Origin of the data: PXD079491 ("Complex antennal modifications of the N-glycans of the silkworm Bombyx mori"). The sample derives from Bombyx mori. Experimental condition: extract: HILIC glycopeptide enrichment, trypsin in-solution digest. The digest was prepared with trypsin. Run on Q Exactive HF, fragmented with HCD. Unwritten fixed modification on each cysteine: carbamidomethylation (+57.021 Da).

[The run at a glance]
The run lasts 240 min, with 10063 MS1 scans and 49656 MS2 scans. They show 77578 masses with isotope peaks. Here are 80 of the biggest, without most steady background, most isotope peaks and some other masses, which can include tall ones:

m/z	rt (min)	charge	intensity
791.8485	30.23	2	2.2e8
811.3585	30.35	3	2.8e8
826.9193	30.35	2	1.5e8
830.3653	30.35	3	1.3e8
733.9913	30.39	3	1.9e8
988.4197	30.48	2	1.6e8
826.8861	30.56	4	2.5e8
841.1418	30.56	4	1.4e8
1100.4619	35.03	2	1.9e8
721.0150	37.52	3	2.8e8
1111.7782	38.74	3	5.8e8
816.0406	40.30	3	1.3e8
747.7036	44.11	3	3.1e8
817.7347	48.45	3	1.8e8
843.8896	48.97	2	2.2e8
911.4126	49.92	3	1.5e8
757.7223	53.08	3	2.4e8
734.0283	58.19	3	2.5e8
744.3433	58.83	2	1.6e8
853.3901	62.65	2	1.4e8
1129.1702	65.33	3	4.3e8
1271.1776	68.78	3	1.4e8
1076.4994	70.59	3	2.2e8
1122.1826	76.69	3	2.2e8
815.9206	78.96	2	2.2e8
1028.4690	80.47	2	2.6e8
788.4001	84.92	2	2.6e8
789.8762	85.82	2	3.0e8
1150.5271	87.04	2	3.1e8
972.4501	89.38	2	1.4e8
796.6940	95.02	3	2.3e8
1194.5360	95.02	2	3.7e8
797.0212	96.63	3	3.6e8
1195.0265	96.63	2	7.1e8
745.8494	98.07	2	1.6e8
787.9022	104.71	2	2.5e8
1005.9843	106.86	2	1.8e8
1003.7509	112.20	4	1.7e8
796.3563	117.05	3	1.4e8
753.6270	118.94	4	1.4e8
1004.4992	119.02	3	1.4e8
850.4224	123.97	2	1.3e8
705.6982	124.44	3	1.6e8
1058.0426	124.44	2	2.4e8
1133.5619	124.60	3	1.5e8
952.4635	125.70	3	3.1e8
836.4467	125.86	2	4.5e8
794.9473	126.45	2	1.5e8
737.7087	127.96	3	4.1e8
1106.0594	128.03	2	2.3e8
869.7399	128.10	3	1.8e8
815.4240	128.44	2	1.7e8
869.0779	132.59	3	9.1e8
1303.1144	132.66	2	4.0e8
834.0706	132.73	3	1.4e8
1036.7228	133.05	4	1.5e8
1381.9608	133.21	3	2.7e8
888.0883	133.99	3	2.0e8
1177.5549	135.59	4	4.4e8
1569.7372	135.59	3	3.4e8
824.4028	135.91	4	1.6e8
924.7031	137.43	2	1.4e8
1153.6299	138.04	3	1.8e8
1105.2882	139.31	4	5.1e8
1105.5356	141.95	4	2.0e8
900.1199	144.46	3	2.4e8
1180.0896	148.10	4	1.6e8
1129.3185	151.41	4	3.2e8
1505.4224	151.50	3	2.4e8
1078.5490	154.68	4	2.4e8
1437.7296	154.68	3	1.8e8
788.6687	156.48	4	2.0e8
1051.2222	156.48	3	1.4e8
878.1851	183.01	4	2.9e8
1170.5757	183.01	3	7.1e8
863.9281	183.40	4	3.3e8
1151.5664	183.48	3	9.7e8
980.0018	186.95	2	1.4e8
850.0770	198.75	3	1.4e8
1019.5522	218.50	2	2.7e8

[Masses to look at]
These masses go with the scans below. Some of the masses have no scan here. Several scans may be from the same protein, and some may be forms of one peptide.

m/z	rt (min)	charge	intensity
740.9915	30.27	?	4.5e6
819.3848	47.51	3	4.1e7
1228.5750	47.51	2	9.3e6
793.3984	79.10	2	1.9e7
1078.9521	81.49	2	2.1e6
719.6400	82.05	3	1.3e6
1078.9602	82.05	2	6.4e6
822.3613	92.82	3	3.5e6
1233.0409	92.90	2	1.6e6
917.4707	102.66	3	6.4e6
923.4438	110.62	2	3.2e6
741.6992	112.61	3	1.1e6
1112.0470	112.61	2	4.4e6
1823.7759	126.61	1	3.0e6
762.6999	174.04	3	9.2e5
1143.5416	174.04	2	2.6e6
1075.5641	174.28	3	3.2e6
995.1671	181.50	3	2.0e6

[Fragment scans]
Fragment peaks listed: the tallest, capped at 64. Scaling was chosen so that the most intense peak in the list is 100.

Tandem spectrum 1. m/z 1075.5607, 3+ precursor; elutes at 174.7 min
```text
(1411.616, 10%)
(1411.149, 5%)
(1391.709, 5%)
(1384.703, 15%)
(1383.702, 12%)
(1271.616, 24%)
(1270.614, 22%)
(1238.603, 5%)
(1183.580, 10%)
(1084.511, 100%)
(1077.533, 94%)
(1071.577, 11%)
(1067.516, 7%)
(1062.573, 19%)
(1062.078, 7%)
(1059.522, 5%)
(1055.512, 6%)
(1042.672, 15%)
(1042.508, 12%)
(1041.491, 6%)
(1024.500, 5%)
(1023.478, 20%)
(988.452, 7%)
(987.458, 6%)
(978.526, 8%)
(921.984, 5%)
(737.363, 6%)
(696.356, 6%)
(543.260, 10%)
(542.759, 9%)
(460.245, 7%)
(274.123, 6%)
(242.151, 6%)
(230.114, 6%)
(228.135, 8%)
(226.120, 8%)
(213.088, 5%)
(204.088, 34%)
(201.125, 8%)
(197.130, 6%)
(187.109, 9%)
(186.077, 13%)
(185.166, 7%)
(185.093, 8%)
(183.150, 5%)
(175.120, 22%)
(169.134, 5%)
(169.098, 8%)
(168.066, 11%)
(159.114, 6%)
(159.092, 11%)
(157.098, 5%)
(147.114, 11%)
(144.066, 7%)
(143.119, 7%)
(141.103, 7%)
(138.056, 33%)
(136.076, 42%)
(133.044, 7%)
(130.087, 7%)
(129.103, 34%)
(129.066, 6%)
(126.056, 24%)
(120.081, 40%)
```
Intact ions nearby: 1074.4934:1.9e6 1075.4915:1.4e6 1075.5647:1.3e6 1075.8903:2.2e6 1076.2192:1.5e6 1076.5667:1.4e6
Marked peaks: Imm-F (120.081), Imm-C(cam) (133.044), Imm-Y (136.076), y1 (175.120), internal-VAA (242.151), y9^2 (542.759), y9^2 isotope (543.260), y6 (737.363), y8 (987.458), y9 (1084.511), y10 (1183.580), y11 (1270.614), y11 isotope (1271.616), y12 (1383.702), y12 isotope (1384.703)
Proposed peptides:
#1 LKDVAATALQTQINDCVISVPSYFTNAER (prob. 0.90)
Source protein: 97 kDa heat shock protein (101745384, A0A8R2C6R9)

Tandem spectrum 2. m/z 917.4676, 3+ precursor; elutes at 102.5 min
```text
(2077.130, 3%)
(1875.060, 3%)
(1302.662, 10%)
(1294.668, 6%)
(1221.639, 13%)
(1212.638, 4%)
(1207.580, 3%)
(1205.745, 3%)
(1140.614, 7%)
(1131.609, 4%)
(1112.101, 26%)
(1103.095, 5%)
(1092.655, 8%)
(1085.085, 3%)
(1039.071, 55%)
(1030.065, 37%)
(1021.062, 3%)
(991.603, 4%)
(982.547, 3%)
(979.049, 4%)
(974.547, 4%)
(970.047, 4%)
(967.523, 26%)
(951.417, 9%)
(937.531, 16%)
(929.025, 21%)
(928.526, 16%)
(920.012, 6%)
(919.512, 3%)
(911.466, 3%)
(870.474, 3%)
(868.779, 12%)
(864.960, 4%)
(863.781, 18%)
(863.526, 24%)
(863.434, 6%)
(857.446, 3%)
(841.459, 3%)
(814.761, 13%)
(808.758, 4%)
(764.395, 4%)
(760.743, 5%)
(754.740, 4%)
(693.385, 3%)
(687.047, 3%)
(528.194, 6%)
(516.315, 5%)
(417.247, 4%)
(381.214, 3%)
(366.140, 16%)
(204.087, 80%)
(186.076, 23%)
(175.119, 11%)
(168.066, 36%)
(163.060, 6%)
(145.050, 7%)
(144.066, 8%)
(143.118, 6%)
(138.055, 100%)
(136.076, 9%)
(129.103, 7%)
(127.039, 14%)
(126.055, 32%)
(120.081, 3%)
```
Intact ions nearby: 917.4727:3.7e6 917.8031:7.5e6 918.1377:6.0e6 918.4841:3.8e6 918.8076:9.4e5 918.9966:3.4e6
Marked peaks: ox HexNAc fragment (138.055), ox HexNAc fragment (144.066), ox HexNAc-2H2O (168.066), y1 (175.119), ox HexNAc-H2O (186.076), ox HexNAc (204.087), ox HexHexNAc (366.140), y3 (417.247), y4 (516.315), ox Hex2HexNAc (528.194), Y2^3 (760.743), b7-H2O (764.395), Y3^3 (814.761), Y4^3 (868.779), Y0^2 (937.531), y8 (991.603), Y1^2 (1039.071), y9 (1092.655), Y1+Fuc^2 (1112.101), Y2^2 (1140.614), y10 (1205.745), Y3^2 (1221.639), Y4^2 (1302.662), Y1 (2077.130)
Proposed peptides:
#1 EPSLQN(+876.32)LTKPHIVIER (prob. 0.90)
Source protein: apyrase (A0A8R2QYU6)

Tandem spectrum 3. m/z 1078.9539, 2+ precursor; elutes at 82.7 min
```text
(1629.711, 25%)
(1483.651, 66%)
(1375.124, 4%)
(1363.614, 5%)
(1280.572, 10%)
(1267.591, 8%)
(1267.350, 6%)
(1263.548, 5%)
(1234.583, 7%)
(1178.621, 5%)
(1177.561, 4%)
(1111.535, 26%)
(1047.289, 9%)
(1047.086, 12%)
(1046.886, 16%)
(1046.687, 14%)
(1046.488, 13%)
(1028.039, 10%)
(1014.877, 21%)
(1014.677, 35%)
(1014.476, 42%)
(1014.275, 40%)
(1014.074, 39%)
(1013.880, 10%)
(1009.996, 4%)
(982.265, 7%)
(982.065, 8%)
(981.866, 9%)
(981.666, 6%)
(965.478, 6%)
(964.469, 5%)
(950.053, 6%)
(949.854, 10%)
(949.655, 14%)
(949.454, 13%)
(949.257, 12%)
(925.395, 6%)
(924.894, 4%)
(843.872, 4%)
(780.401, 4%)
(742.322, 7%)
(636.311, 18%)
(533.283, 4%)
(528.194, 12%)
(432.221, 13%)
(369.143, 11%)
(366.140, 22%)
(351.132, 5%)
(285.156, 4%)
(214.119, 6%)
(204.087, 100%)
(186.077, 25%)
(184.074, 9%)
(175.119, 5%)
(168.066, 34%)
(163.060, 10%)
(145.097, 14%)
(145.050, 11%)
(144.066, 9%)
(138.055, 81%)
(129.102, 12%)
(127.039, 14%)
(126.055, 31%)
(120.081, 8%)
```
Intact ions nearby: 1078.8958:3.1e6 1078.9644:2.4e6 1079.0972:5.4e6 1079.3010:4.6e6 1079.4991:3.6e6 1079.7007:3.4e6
Marked peaks: Imm-F (120.081), ox HexNAc fragment (138.055), ox HexNAc fragment (144.066), ox HexNAc-2H2O (168.066), y1 (175.119), b2-H2O (184.074), ox HexNAc-H2O (186.077), ox HexNAc (204.087), ox HexHexNAc (366.140), ox Hex2HexNAc (528.194), y5 (533.283), Y1^2 (742.322), Y2^2 (843.872), Y3^2 (924.894), Y3^2 isotope (925.395), y9 (964.469), Y0 (1280.572), Y1 (1483.651), Y1+Fuc (1629.711)
Proposed peptides:
#1 SN(+876.32)DSACLGGFPR (prob. 0.90)
Source protein: apyrase (A0A8R2QYU6)

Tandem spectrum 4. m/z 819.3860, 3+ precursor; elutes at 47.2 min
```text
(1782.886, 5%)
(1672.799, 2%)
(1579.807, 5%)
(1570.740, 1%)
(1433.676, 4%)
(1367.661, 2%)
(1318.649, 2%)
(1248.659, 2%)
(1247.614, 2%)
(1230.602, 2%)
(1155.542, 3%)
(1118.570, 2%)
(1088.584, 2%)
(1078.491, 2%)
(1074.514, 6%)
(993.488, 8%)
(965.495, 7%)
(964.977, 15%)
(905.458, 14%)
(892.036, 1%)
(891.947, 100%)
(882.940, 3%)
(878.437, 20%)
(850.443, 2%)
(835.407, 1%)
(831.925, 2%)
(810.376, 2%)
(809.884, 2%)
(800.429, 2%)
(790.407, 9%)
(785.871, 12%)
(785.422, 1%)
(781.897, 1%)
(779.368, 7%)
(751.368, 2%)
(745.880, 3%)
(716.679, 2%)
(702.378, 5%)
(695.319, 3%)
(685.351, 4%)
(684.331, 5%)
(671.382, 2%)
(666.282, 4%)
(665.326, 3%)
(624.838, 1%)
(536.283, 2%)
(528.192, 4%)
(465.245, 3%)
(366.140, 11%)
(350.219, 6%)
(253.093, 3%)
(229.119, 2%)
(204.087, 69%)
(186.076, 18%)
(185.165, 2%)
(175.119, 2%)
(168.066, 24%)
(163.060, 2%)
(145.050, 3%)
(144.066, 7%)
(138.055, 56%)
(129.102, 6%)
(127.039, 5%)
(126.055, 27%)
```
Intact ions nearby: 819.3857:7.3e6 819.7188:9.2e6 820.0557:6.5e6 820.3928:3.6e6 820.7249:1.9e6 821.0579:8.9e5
Marked peaks: y1-H2O (129.102), ox HexNAc fragment (138.055), ox HexNAc fragment (144.066), ox HexNAc-2H2O (168.066), a2 (185.165), ox HexNAc-H2O (186.076), ox HexNAc (204.087), internal-HD (253.093), b3 (350.219), ox HexHexNAc (366.140), b4 (465.245), ox Hex2HexNAc (528.192), b5 (536.283), b6 (665.326), y13^2 (684.331), y7-NH3 (685.351), y7 (702.378), Y3^3 (716.679), b7 (779.368), Y0^2 (790.407), a8 (850.443), b8 (878.437), Y1^2 (891.947), Y1+Fuc^2 (964.977), Y2^2 (993.488), Y3^2 (1074.514), b10 (1088.584), Y4^2 (1155.542), y12 (1230.602), y13 (1367.661), Y0 (1579.807), Y1 (1782.886)
Proposed peptides:
#1 IVHDAENVPIGSSN(+876.32)K (prob. 0.90)
Source protein: apyrase (A0A8R2QYU6)

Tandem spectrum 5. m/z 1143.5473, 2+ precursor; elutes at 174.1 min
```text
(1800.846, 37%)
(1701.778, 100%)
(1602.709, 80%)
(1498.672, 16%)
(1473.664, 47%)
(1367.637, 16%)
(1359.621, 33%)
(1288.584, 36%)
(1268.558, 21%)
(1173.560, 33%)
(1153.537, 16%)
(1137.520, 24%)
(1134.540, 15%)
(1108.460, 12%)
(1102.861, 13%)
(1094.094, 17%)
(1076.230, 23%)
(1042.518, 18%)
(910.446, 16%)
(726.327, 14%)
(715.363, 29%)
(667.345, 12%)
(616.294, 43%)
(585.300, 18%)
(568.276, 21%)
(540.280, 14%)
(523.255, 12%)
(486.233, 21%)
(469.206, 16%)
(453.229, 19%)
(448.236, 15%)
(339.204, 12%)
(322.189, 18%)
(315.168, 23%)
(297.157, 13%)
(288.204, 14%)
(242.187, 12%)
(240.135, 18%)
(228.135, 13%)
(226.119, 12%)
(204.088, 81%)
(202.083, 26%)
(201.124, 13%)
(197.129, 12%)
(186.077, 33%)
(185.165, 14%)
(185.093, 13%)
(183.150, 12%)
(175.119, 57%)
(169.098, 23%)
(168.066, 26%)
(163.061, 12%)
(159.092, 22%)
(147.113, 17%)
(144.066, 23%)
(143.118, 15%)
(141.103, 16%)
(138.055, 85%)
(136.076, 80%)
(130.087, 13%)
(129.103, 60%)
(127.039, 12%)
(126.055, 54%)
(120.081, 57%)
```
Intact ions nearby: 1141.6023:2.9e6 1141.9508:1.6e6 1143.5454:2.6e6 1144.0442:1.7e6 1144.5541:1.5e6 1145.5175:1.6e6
Marked peaks: Imm-F (120.081), Imm-Y (136.076), y1 (175.119), internal-NS (202.083), internal-NL (228.135), internal-SNL-H2O (297.157), internal-SNL (315.168), y2 (322.189), y3 (453.229), b5-NH3 (469.206), b5 (486.233), b6-NH3 (568.276), b6 (585.300), y4 (616.294), b7-NH3 (667.345), y5 (715.363), y8 (1042.518), prec-H2O^2 (1134.540), y9 (1173.560), y10 (1288.584), y11 (1359.621), y12 (1473.664), y13 (1602.709), y14 (1701.778), y15 (1800.846)
Proposed peptides:
#1 GNSNLVVENADMNNVVYMFR (prob. 0.99)
Source protein: Adenylyl cyclase-associated protein (A0A8R2C7Y1)

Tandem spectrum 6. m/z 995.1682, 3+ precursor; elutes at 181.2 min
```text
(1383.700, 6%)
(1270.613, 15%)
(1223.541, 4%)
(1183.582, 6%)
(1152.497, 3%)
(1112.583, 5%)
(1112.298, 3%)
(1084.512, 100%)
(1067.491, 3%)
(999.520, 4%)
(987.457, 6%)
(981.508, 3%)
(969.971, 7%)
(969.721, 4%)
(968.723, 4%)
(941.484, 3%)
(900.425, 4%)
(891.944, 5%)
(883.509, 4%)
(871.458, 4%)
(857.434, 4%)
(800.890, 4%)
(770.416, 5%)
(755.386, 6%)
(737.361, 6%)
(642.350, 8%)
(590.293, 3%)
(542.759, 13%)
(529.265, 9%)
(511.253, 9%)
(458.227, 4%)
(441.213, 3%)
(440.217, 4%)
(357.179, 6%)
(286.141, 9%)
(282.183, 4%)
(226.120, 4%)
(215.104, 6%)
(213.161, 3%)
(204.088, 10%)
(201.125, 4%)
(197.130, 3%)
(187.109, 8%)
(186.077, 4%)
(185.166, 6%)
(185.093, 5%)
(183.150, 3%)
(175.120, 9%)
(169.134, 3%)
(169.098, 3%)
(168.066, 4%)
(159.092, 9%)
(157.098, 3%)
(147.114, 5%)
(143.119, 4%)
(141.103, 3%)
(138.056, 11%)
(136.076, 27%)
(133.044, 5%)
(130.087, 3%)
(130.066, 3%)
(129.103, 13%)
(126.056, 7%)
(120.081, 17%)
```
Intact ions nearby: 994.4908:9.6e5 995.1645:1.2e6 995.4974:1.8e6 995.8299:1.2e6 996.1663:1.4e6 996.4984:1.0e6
Against scan 1, the neutral mass is about 241.18 Da lighter. Recurring here: that scan's y1, y6, y8, y9, y9^2, y10, y11 and y12.
Marked peaks: Imm-F (120.081), Imm-C(cam) (133.044), Imm-Y (136.076), internal-PS-CO (157.098), internal-VP-CO (169.134), y1 (175.120), internal-PS (185.093), internal-VI-CO (185.166), a2 (187.109), internal-VP (197.130), internal-IS (201.125), internal-VI (213.161), b2 (215.104), b3 (286.141), b4 (357.179), b5-H2O (440.217), b5 (458.227), b6-H2O (511.253), b6 (529.265), y9^2 (542.759), y5 (590.293), b7 (642.350), y6 (737.361), b9 (871.458), y7 (900.425), b10-H2O (981.508), y8 (987.457), b10 (999.520), y9-NH3 (1067.491), y9 (1084.512), y10 (1183.582), y11 (1270.613), y12 (1383.700)
Proposed peptides:
#1 DVAATALQTQINDCVISVPSYFTNAER (prob. 0.99)
Source protein: 97 kDa heat shock protein (101745384, A0A8R2C6R9)

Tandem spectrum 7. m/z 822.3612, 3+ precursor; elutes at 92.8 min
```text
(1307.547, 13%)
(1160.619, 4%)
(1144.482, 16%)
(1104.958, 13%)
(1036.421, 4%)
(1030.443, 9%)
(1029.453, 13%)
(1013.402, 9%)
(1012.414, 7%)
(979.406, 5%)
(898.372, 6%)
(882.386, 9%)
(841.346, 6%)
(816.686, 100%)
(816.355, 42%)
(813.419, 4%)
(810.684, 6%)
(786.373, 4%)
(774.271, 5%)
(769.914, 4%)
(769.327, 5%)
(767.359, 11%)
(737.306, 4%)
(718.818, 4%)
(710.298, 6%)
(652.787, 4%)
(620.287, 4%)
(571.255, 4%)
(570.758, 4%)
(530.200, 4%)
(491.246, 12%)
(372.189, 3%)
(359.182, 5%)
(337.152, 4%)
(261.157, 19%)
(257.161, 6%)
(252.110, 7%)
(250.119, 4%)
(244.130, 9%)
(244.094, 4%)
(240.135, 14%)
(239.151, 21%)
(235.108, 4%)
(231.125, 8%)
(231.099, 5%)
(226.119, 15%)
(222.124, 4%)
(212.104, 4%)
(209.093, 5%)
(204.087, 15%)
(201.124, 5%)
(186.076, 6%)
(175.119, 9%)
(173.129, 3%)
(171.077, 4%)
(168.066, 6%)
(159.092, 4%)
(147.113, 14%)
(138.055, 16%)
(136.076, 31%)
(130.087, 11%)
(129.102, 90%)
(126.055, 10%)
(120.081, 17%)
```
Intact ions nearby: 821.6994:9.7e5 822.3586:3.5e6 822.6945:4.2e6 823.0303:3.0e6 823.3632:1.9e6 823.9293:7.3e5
Marked peaks: b2-H2O^2 (120.081), y1-H2O (129.102), y1-NH3 (130.087), Imm-Y (136.076), y1 (147.113), internal-ET (231.099), b2-H2O (239.151), b2-NH3 (240.135), internal-EN (244.094), y2-NH3 (244.130), internal-HN (252.110), b2 (257.161), y2 (261.157), y3-H2O (372.189), y4 (491.246), internal-HNYD (530.200), b9-H2O^2 (570.758), b9-NH3^2 (571.255), y5 (620.287), b10-NH3^2 (652.787), b11-NH3^2 (710.298), y6 (767.359), b6-NH3 (769.327), prec-H2O^3 (816.355), prec-NH3^3 (816.686), b13-NH3^2 (841.346), y7 (882.386), b7-NH3 (898.372), y15^2 (979.406), b8-H2O (1012.414), b8-NH3 (1013.402), y8 (1029.453), y16^2 (1036.421), y17^2 (1104.958), y9 (1144.482), y10 (1307.547)
Proposed peptides:
#1 QKHNYDEDKYDFDFETENK (prob. 0.99)
Source protein: Cuticle protein 3 (692800, Q2F6B8)

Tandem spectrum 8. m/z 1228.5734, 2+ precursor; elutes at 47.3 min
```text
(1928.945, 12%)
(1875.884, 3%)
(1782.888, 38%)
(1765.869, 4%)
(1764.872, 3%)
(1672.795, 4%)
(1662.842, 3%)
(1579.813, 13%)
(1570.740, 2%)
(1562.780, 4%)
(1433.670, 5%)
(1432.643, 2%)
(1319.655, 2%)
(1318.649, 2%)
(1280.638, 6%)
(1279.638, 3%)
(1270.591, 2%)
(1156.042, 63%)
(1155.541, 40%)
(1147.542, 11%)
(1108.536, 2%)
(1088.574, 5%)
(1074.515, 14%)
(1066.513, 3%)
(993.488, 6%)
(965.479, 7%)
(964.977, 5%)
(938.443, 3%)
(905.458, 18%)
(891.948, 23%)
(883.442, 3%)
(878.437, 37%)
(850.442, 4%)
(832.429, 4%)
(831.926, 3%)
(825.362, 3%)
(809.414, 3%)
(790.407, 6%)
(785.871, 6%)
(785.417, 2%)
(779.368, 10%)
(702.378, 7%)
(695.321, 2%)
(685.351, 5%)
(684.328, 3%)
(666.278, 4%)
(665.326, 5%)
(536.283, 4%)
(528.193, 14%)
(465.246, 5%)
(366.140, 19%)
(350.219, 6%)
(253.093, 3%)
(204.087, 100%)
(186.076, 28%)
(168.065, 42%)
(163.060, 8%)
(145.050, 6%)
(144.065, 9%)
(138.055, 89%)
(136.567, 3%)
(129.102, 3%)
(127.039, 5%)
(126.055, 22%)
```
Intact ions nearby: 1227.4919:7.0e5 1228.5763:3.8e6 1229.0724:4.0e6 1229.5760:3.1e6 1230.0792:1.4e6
Marked peaks: y1-H2O (129.102), ox HexNAc fragment (138.055), ox HexNAc fragment (144.065), ox HexNAc-2H2O (168.065), ox HexNAc-H2O (186.076), ox HexNAc (204.087), internal-HD (253.093), b3 (350.219), ox HexHexNAc (366.140), b4 (465.246), ox Hex2HexNAc (528.193), b5 (536.283), b6 (665.326), y13^2 (684.328), y7-NH3 (685.351), y7 (702.378), b7 (779.368), Y0^2 (790.407), a8 (850.442), b8 (878.437), Y1^2 (891.948), Y1+Fuc^2 (964.977), Y1+Fuc^2 isotope (965.479), Y2^2 (993.488), Y2+Fuc^2 (1066.513), Y3^2 (1074.515), b10 (1088.574), Y4^2 (1155.541), Y4^2 isotope (1156.042), b13 (1319.655), Y0 (1579.813), Y1 (1782.888), Y1+Fuc (1928.945)
Proposed peptides:
#1 IVHDAENVPIGSSN(+876.32)K (prob. 0.90)
Source protein: apyrase (A0A8R2QYU6)

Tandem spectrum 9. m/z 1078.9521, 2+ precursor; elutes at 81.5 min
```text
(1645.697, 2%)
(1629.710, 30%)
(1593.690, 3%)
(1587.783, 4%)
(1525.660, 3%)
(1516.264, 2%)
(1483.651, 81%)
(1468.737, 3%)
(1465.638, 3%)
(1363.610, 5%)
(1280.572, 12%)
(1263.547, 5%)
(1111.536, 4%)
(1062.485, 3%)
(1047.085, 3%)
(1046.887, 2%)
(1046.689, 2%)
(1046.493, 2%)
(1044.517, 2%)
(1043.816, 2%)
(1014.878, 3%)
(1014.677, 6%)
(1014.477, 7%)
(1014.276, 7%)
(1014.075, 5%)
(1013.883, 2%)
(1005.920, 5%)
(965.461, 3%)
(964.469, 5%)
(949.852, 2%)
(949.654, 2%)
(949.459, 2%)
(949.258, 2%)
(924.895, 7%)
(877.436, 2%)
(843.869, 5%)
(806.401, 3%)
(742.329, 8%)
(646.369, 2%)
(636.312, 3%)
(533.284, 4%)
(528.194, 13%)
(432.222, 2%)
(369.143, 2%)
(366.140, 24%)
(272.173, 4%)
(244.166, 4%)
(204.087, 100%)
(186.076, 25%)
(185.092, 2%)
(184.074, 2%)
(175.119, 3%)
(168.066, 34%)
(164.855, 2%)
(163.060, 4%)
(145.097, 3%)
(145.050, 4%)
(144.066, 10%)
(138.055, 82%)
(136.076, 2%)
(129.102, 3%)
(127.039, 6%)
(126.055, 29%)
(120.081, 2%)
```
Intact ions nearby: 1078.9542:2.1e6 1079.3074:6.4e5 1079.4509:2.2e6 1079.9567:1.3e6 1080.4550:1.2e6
Marked peaks: Imm-F (120.081), ox HexNAc fragment (138.055), ox HexNAc fragment (144.066), ox HexNAc-2H2O (168.066), y1 (175.119), b2-H2O (184.074), ox HexNAc-H2O (186.076), ox HexNAc (204.087), y2 (272.173), ox HexHexNAc (366.140), ox Hex2HexNAc (528.194), y5 (533.284), y6 (646.369), Y1^2 (742.329), y7 (806.401), Y2^2 (843.869), y8 (877.436), Y3^2 (924.895), y9 (964.469), Y4^2 (1005.920), Y0 (1280.572), Y1 (1483.651), Y1+Fuc (1629.710)
Proposed peptides:
#1 SN(+876.32)DSACLGGFPR (prob. 0.90)
Source protein: apyrase (A0A8R2QYU6)

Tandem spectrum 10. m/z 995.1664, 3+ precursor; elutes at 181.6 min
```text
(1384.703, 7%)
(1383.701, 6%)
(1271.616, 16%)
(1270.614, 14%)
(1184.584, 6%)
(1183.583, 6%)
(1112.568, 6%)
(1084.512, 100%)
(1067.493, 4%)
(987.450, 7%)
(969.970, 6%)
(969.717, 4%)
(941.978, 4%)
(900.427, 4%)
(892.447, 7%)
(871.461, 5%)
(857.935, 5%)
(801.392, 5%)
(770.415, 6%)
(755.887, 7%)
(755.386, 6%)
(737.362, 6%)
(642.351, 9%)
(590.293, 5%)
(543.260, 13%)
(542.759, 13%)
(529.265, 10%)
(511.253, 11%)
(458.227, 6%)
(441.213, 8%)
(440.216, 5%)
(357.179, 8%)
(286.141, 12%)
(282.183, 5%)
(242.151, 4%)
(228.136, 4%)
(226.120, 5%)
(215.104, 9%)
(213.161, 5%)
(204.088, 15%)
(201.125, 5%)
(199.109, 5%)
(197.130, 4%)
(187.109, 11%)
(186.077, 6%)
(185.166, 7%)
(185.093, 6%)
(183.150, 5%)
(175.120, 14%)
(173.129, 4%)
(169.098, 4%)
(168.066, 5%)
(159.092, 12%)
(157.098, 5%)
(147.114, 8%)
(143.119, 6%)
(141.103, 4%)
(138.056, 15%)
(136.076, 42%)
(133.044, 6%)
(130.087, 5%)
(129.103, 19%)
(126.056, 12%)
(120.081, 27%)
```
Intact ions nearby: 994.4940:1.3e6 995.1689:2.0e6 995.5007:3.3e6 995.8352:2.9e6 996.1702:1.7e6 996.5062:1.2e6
Same precursor as scan 6 and at about the same time. Shared peaks include that scan's y6, y7, y8, y9, y9^2, y10, y11 and y12.
Marked peaks: Imm-F (120.081), Imm-C(cam) (133.044), Imm-Y (136.076), internal-PS-CO (157.098), internal-IS-CO (173.129), y1 (175.120), internal-PS (185.093), internal-VI-CO (185.166), a2 (187.109), internal-VP (197.130), internal-IS (201.125), internal-VI (213.161), b2 (215.104), internal-IN (228.136), internal-LQ (242.151), b3 (286.141), b4 (357.179), b5-H2O (440.216), b5 (458.227), b6-H2O (511.253), b6 (529.265), y9^2 (542.759), y9^2 isotope (543.260), y5 (590.293), b7 (642.351), y6 (737.362), b8 (770.415), b9 (871.461), y7 (900.427), y8 (987.450), y9-NH3 (1067.493), y9 (1084.512), y10 (1183.583), y10 isotope (1184.584), y11 (1270.614), y11 isotope (1271.616), y12 (1383.701), y12 isotope (1384.703)
Proposed peptides:
#1 DVAATALQTQINDCVISVPSYFTNAER (prob. 0.99)
Source protein: 97 kDa heat shock protein (101745384, A0A8R2C6R9)

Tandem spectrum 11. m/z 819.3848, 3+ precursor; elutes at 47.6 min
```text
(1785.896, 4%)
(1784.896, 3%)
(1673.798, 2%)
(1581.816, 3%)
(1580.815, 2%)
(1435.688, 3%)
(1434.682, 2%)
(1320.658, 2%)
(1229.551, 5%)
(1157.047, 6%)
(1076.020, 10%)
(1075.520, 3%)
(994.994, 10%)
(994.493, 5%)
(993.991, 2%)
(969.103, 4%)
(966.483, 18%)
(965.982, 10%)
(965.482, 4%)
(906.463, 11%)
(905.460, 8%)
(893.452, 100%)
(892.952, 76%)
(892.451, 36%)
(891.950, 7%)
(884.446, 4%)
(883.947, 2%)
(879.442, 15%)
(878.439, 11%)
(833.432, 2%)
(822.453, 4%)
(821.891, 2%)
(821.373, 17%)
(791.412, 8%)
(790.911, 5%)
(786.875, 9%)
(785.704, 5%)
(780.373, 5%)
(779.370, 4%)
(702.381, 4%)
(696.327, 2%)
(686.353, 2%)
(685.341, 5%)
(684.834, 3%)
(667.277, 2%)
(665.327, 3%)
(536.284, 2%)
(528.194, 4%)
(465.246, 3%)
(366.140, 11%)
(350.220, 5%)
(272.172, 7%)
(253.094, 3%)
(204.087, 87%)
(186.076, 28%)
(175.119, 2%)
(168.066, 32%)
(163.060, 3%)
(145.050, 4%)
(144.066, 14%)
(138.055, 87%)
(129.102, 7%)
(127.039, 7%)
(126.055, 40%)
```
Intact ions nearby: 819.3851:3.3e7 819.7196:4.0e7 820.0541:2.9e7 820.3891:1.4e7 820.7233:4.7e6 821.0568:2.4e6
Marked peaks: nothing assigned
Proposed peptides: unidentified

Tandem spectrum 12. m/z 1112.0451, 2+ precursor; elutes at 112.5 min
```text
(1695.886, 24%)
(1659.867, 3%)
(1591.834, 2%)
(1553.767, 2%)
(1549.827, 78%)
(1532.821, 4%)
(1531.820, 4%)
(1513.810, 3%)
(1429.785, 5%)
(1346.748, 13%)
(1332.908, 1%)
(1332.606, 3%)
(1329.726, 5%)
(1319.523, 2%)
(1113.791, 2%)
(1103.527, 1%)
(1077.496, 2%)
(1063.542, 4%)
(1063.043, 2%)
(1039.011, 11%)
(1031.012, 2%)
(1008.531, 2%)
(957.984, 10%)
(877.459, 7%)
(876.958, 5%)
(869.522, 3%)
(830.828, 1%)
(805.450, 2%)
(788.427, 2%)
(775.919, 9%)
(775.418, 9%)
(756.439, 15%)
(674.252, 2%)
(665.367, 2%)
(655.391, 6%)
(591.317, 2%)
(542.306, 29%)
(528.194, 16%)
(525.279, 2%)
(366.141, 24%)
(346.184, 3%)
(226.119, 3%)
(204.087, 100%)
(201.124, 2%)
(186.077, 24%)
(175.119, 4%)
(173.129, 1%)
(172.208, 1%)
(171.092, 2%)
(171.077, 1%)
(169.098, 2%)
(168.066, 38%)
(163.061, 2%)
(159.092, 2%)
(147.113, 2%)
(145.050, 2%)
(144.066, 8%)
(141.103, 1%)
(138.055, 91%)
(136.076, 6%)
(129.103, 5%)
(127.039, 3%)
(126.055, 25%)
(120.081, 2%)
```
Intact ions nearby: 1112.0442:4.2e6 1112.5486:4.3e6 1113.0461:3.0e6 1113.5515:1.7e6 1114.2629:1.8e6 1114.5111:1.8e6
Marked peaks: Imm-Y (136.076), ox HexNAc fragment (138.055), ox HexNAc fragment (144.066), ox HexNAc-2H2O (168.066), a2 (173.129), y1 (175.119), ox HexNAc-H2O (186.077), b2 (201.124), ox HexNAc (204.087), y3 (346.184), ox HexHexNAc (366.141), y5-NH3 (525.279), ox Hex2HexNAc (528.194), y5 (542.306), b5 (591.317), y6 (655.391), y7 (756.439), Y1^2 (775.418), Y1^2 isotope (775.919), b7-NH3 (788.427), b7 (805.450), y8 (869.522), Y2^2 (876.958), Y2^2 isotope (877.459), Y3^2 (957.984), Y4^2 (1039.011), Y0 (1346.748), Y1 (1549.827), Y1+Fuc (1695.886)
Proposed peptides:
#1 VTYNITLPVGNR with an N-glycan of about 876 Da, composition not settled (prob. 0.90)
Source protein: apyrase (A0A8R2QYU6)

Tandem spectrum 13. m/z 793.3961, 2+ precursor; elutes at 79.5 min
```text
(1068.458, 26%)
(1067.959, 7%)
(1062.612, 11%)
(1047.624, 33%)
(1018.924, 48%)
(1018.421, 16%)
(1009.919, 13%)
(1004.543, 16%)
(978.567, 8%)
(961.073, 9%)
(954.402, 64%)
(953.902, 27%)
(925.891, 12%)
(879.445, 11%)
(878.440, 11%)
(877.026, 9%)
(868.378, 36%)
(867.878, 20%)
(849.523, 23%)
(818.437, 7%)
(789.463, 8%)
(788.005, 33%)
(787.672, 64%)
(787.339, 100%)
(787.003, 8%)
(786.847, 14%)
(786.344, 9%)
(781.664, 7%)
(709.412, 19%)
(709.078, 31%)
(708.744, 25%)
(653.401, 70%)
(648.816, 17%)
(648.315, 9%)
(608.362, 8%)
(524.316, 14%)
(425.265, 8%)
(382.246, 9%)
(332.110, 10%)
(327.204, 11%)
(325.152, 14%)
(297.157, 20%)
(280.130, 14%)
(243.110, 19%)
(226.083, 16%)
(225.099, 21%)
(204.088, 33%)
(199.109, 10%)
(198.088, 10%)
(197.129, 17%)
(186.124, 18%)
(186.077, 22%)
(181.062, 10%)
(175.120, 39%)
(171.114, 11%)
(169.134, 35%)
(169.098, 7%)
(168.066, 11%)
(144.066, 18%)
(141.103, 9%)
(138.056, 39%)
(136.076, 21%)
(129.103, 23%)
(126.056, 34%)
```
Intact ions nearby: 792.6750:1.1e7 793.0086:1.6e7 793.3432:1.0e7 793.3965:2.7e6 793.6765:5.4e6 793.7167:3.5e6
Marked peaks: y1 (175.120), b3 (332.110), y8 (818.437), y10 (1004.543)
Proposed peptides:
#1 SEDIHSVEIVGGSTR (prob. 0.90)
Source protein: 97 kDa heat shock protein (101745384, A0A8R2C6R9)

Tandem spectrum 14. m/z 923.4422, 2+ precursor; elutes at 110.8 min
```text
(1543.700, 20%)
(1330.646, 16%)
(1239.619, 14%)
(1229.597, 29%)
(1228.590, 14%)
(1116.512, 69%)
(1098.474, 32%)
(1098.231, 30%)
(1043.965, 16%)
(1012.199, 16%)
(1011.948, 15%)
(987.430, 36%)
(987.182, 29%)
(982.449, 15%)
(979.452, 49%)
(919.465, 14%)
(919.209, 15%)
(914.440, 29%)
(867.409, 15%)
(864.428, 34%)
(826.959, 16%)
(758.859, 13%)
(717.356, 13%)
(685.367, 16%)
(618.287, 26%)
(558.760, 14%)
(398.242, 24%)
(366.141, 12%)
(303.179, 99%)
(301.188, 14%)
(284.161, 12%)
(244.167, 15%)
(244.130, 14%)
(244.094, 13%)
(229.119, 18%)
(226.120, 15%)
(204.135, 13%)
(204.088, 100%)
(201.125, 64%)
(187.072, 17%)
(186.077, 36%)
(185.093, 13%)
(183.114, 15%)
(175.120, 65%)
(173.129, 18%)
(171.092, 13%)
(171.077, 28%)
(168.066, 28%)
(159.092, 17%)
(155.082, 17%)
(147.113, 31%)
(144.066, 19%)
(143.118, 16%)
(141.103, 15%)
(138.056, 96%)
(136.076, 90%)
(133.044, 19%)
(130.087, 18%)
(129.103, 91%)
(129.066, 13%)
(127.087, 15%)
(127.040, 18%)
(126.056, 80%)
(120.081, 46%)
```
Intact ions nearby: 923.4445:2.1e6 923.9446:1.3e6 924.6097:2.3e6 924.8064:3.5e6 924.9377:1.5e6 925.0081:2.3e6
Marked peaks: Imm-F (120.081), a2 (173.129), y1 (175.120), b2-H2O (183.114), b2 (201.125), y2 (303.179), y9^2 (558.760), y5 (618.287), y6 (717.356), y13^2 (758.859), y7 (864.428), prec-H2O^2 (914.440), y8 (979.452), b9 (982.449), y9 (1116.512), b11 (1228.590), y10 (1229.597), y11 (1330.646), b14 (1543.700)
Proposed peptides:
#1 LSEGETLHDFVAEDQR (prob. 0.99)
Source protein: 97 kDa heat shock protein (101745384, A0A8R2C6R9)

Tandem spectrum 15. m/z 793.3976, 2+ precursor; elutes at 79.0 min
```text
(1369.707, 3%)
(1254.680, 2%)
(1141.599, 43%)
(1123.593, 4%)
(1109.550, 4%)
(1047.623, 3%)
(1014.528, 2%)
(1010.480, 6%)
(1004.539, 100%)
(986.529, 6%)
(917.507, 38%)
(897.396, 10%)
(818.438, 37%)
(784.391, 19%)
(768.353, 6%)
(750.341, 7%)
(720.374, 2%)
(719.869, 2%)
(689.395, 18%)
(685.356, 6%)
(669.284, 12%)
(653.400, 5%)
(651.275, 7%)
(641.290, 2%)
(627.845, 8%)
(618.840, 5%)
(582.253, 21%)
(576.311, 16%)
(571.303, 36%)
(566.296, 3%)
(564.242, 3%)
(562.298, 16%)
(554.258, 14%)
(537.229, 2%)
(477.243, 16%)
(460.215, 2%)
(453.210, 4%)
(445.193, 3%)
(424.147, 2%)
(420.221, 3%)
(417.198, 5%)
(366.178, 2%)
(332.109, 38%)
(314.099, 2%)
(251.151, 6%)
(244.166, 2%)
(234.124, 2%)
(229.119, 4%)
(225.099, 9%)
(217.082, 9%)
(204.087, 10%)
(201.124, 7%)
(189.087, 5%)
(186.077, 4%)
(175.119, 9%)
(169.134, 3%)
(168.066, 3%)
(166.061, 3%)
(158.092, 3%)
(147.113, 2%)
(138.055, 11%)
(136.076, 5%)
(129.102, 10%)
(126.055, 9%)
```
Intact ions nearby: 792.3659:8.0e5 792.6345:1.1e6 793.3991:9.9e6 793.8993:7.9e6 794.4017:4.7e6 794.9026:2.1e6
The same precursor as scan 13. Recurring here: scan 13's b3, y1, y8 and y10.
Marked peaks: y1-NH3 (158.092), y1 (175.119), a2 (189.087), internal-DI-CO (201.124), b2 (217.082), internal-HS (225.099), internal-DI (229.119), internal-IH (251.151), b3-H2O (314.099), b3 (332.109), internal-DIH (366.178), a4 (417.198), y4 (420.221), b4 (445.193), internal-DIHS (453.210), y5-NH3 (460.215), y5 (477.243), a5 (554.258), y11-H2O^2 (562.298), b5-H2O (564.242), y11^2 (571.303), y6 (576.311), b5 (582.253), y12-H2O^2 (618.840), y12^2 (627.845), a6 (641.290), b6-H2O (651.275), b6 (669.284), y13^2 (685.356), y7 (689.395), b7-H2O (750.341), b7 (768.353), prec-H2O^2 (784.391), y8 (818.438), b8 (897.396), y9 (917.507), y10-H2O (986.529), y10 (1004.539), b9 (1010.480), b10 (1109.550), y11-H2O (1123.593), y11 (1141.599), y12 (1254.680), y13 (1369.707)
Proposed peptides:
#1 SEDIHSVEIVGGSTR (prob. 0.99)
Source protein: 97 kDa heat shock protein (101745384, A0A8R2C6R9)

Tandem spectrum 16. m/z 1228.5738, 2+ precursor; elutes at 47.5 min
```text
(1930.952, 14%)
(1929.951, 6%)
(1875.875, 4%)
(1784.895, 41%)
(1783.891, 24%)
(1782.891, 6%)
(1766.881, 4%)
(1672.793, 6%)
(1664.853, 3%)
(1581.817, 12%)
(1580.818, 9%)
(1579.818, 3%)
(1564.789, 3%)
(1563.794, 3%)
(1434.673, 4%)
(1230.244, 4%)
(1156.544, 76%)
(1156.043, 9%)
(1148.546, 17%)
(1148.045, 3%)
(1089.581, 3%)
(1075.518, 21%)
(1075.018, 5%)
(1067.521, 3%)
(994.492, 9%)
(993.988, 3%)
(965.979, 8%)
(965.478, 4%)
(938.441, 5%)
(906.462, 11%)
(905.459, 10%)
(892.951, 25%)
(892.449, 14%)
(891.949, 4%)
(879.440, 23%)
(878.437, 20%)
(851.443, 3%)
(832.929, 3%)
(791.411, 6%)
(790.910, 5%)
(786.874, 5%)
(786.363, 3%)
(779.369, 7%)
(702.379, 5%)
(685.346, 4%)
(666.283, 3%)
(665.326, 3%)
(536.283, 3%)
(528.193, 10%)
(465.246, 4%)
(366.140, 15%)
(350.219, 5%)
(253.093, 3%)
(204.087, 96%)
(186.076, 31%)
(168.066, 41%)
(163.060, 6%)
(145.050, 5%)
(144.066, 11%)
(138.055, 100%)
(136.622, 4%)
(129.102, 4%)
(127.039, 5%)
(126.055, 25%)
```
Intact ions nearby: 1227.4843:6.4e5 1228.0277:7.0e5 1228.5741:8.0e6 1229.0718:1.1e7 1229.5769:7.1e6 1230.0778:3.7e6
Marked peaks: y1-H2O (129.102), ox HexNAc fragment (138.055), ox HexNAc fragment (144.066), ox HexNAc-2H2O (168.066), ox HexNAc-H2O (186.076), ox HexNAc (204.087), internal-HD (253.093), b3 (350.219), ox HexHexNAc (366.140), b4 (465.246), ox Hex2HexNAc (528.193), b5 (536.283), b6 (665.326), y7-NH3 (685.346), y7 (702.379), b7 (779.369), b8 (878.437), Y1^2 (891.949), Y0 (1579.818), Y1 (1782.891)
Proposed peptides:
#1 IVHDAENVPIGSSN(+876.32)K (prob. 0.90)
Source protein: apyrase (A0A8R2QYU6)

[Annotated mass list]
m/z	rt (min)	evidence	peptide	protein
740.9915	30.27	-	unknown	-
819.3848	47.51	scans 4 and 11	IVHDAENVPIGSSN(+876.32)K	apyrase (A0A8R2QYU6)
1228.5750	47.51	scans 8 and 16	IVHDAENVPIGSSN(+876.32)K	apyrase (A0A8R2QYU6)
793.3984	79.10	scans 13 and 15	SEDIHSVEIVGGSTR	97 kDa heat shock protein (A0A8R2C6R9)
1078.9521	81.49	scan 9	SN(+876.32)DSACLGGFPR	apyrase (A0A8R2QYU6)
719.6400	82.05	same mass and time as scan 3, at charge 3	SN(+876.32)DSACLGGFPR	apyrase (A0A8R2QYU6)
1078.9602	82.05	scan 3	SN(+876.32)DSACLGGFPR	apyrase (A0A8R2QYU6)
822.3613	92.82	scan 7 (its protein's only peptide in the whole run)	QKHNYDEDKYDFDFETENK	Cuticle protein 3 (Q2F6B8) (rests on one peptide)
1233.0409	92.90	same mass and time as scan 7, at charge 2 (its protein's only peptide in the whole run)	QKHNYDEDKYDFDFETENK	Cuticle protein 3 (Q2F6B8) (rests on one peptide)
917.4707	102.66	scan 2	EPSLQN(+876.32)LTKPHIVIER	apyrase (A0A8R2QYU6)
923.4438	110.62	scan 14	LSEGETLHDFVAEDQR	97 kDa heat shock protein (A0A8R2C6R9)
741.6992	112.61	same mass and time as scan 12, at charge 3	VTYNITLPVGNR, glycosylated (about 876 Da of glycan, composition uncertain)	apyrase (A0A8R2QYU6)
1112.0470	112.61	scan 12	VTYNITLPVGNR plus an N-glycan near 876 Da; its composition is open	apyrase (A0A8R2QYU6)
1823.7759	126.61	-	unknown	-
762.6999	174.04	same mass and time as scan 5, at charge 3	GNSNLVVENADMNNVVYMFR	Adenylyl cyclase-associated protein (A0A8R2C7Y1)
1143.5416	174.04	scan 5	GNSNLVVENADMNNVVYMFR	Adenylyl cyclase-associated protein (A0A8R2C7Y1)
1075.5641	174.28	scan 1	LKDVAATALQTQINDCVISVPSYFTNAER	97 kDa heat shock protein (A0A8R2C6R9)
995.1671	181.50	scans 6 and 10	DVAATALQTQINDCVISVPSYFTNAER	97 kDa heat shock protein (A0A8R2C6R9)

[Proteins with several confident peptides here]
- Scans 1, 6, 10, 13, 14 and 15: 4 peptides of 97 kDa heat shock protein (101745384, A0A8R2C6R9). These scans cover residues 128-156, 335-349 and 647-662 of its 840 residues.
- Scans 2, 3, 4, 8, 9, 12 and 16: 4 peptides of apyrase (A0A8R2QYU6). These scans cover residues 92-103, 188-203, 369-383 and 492-503 of its 579 residues.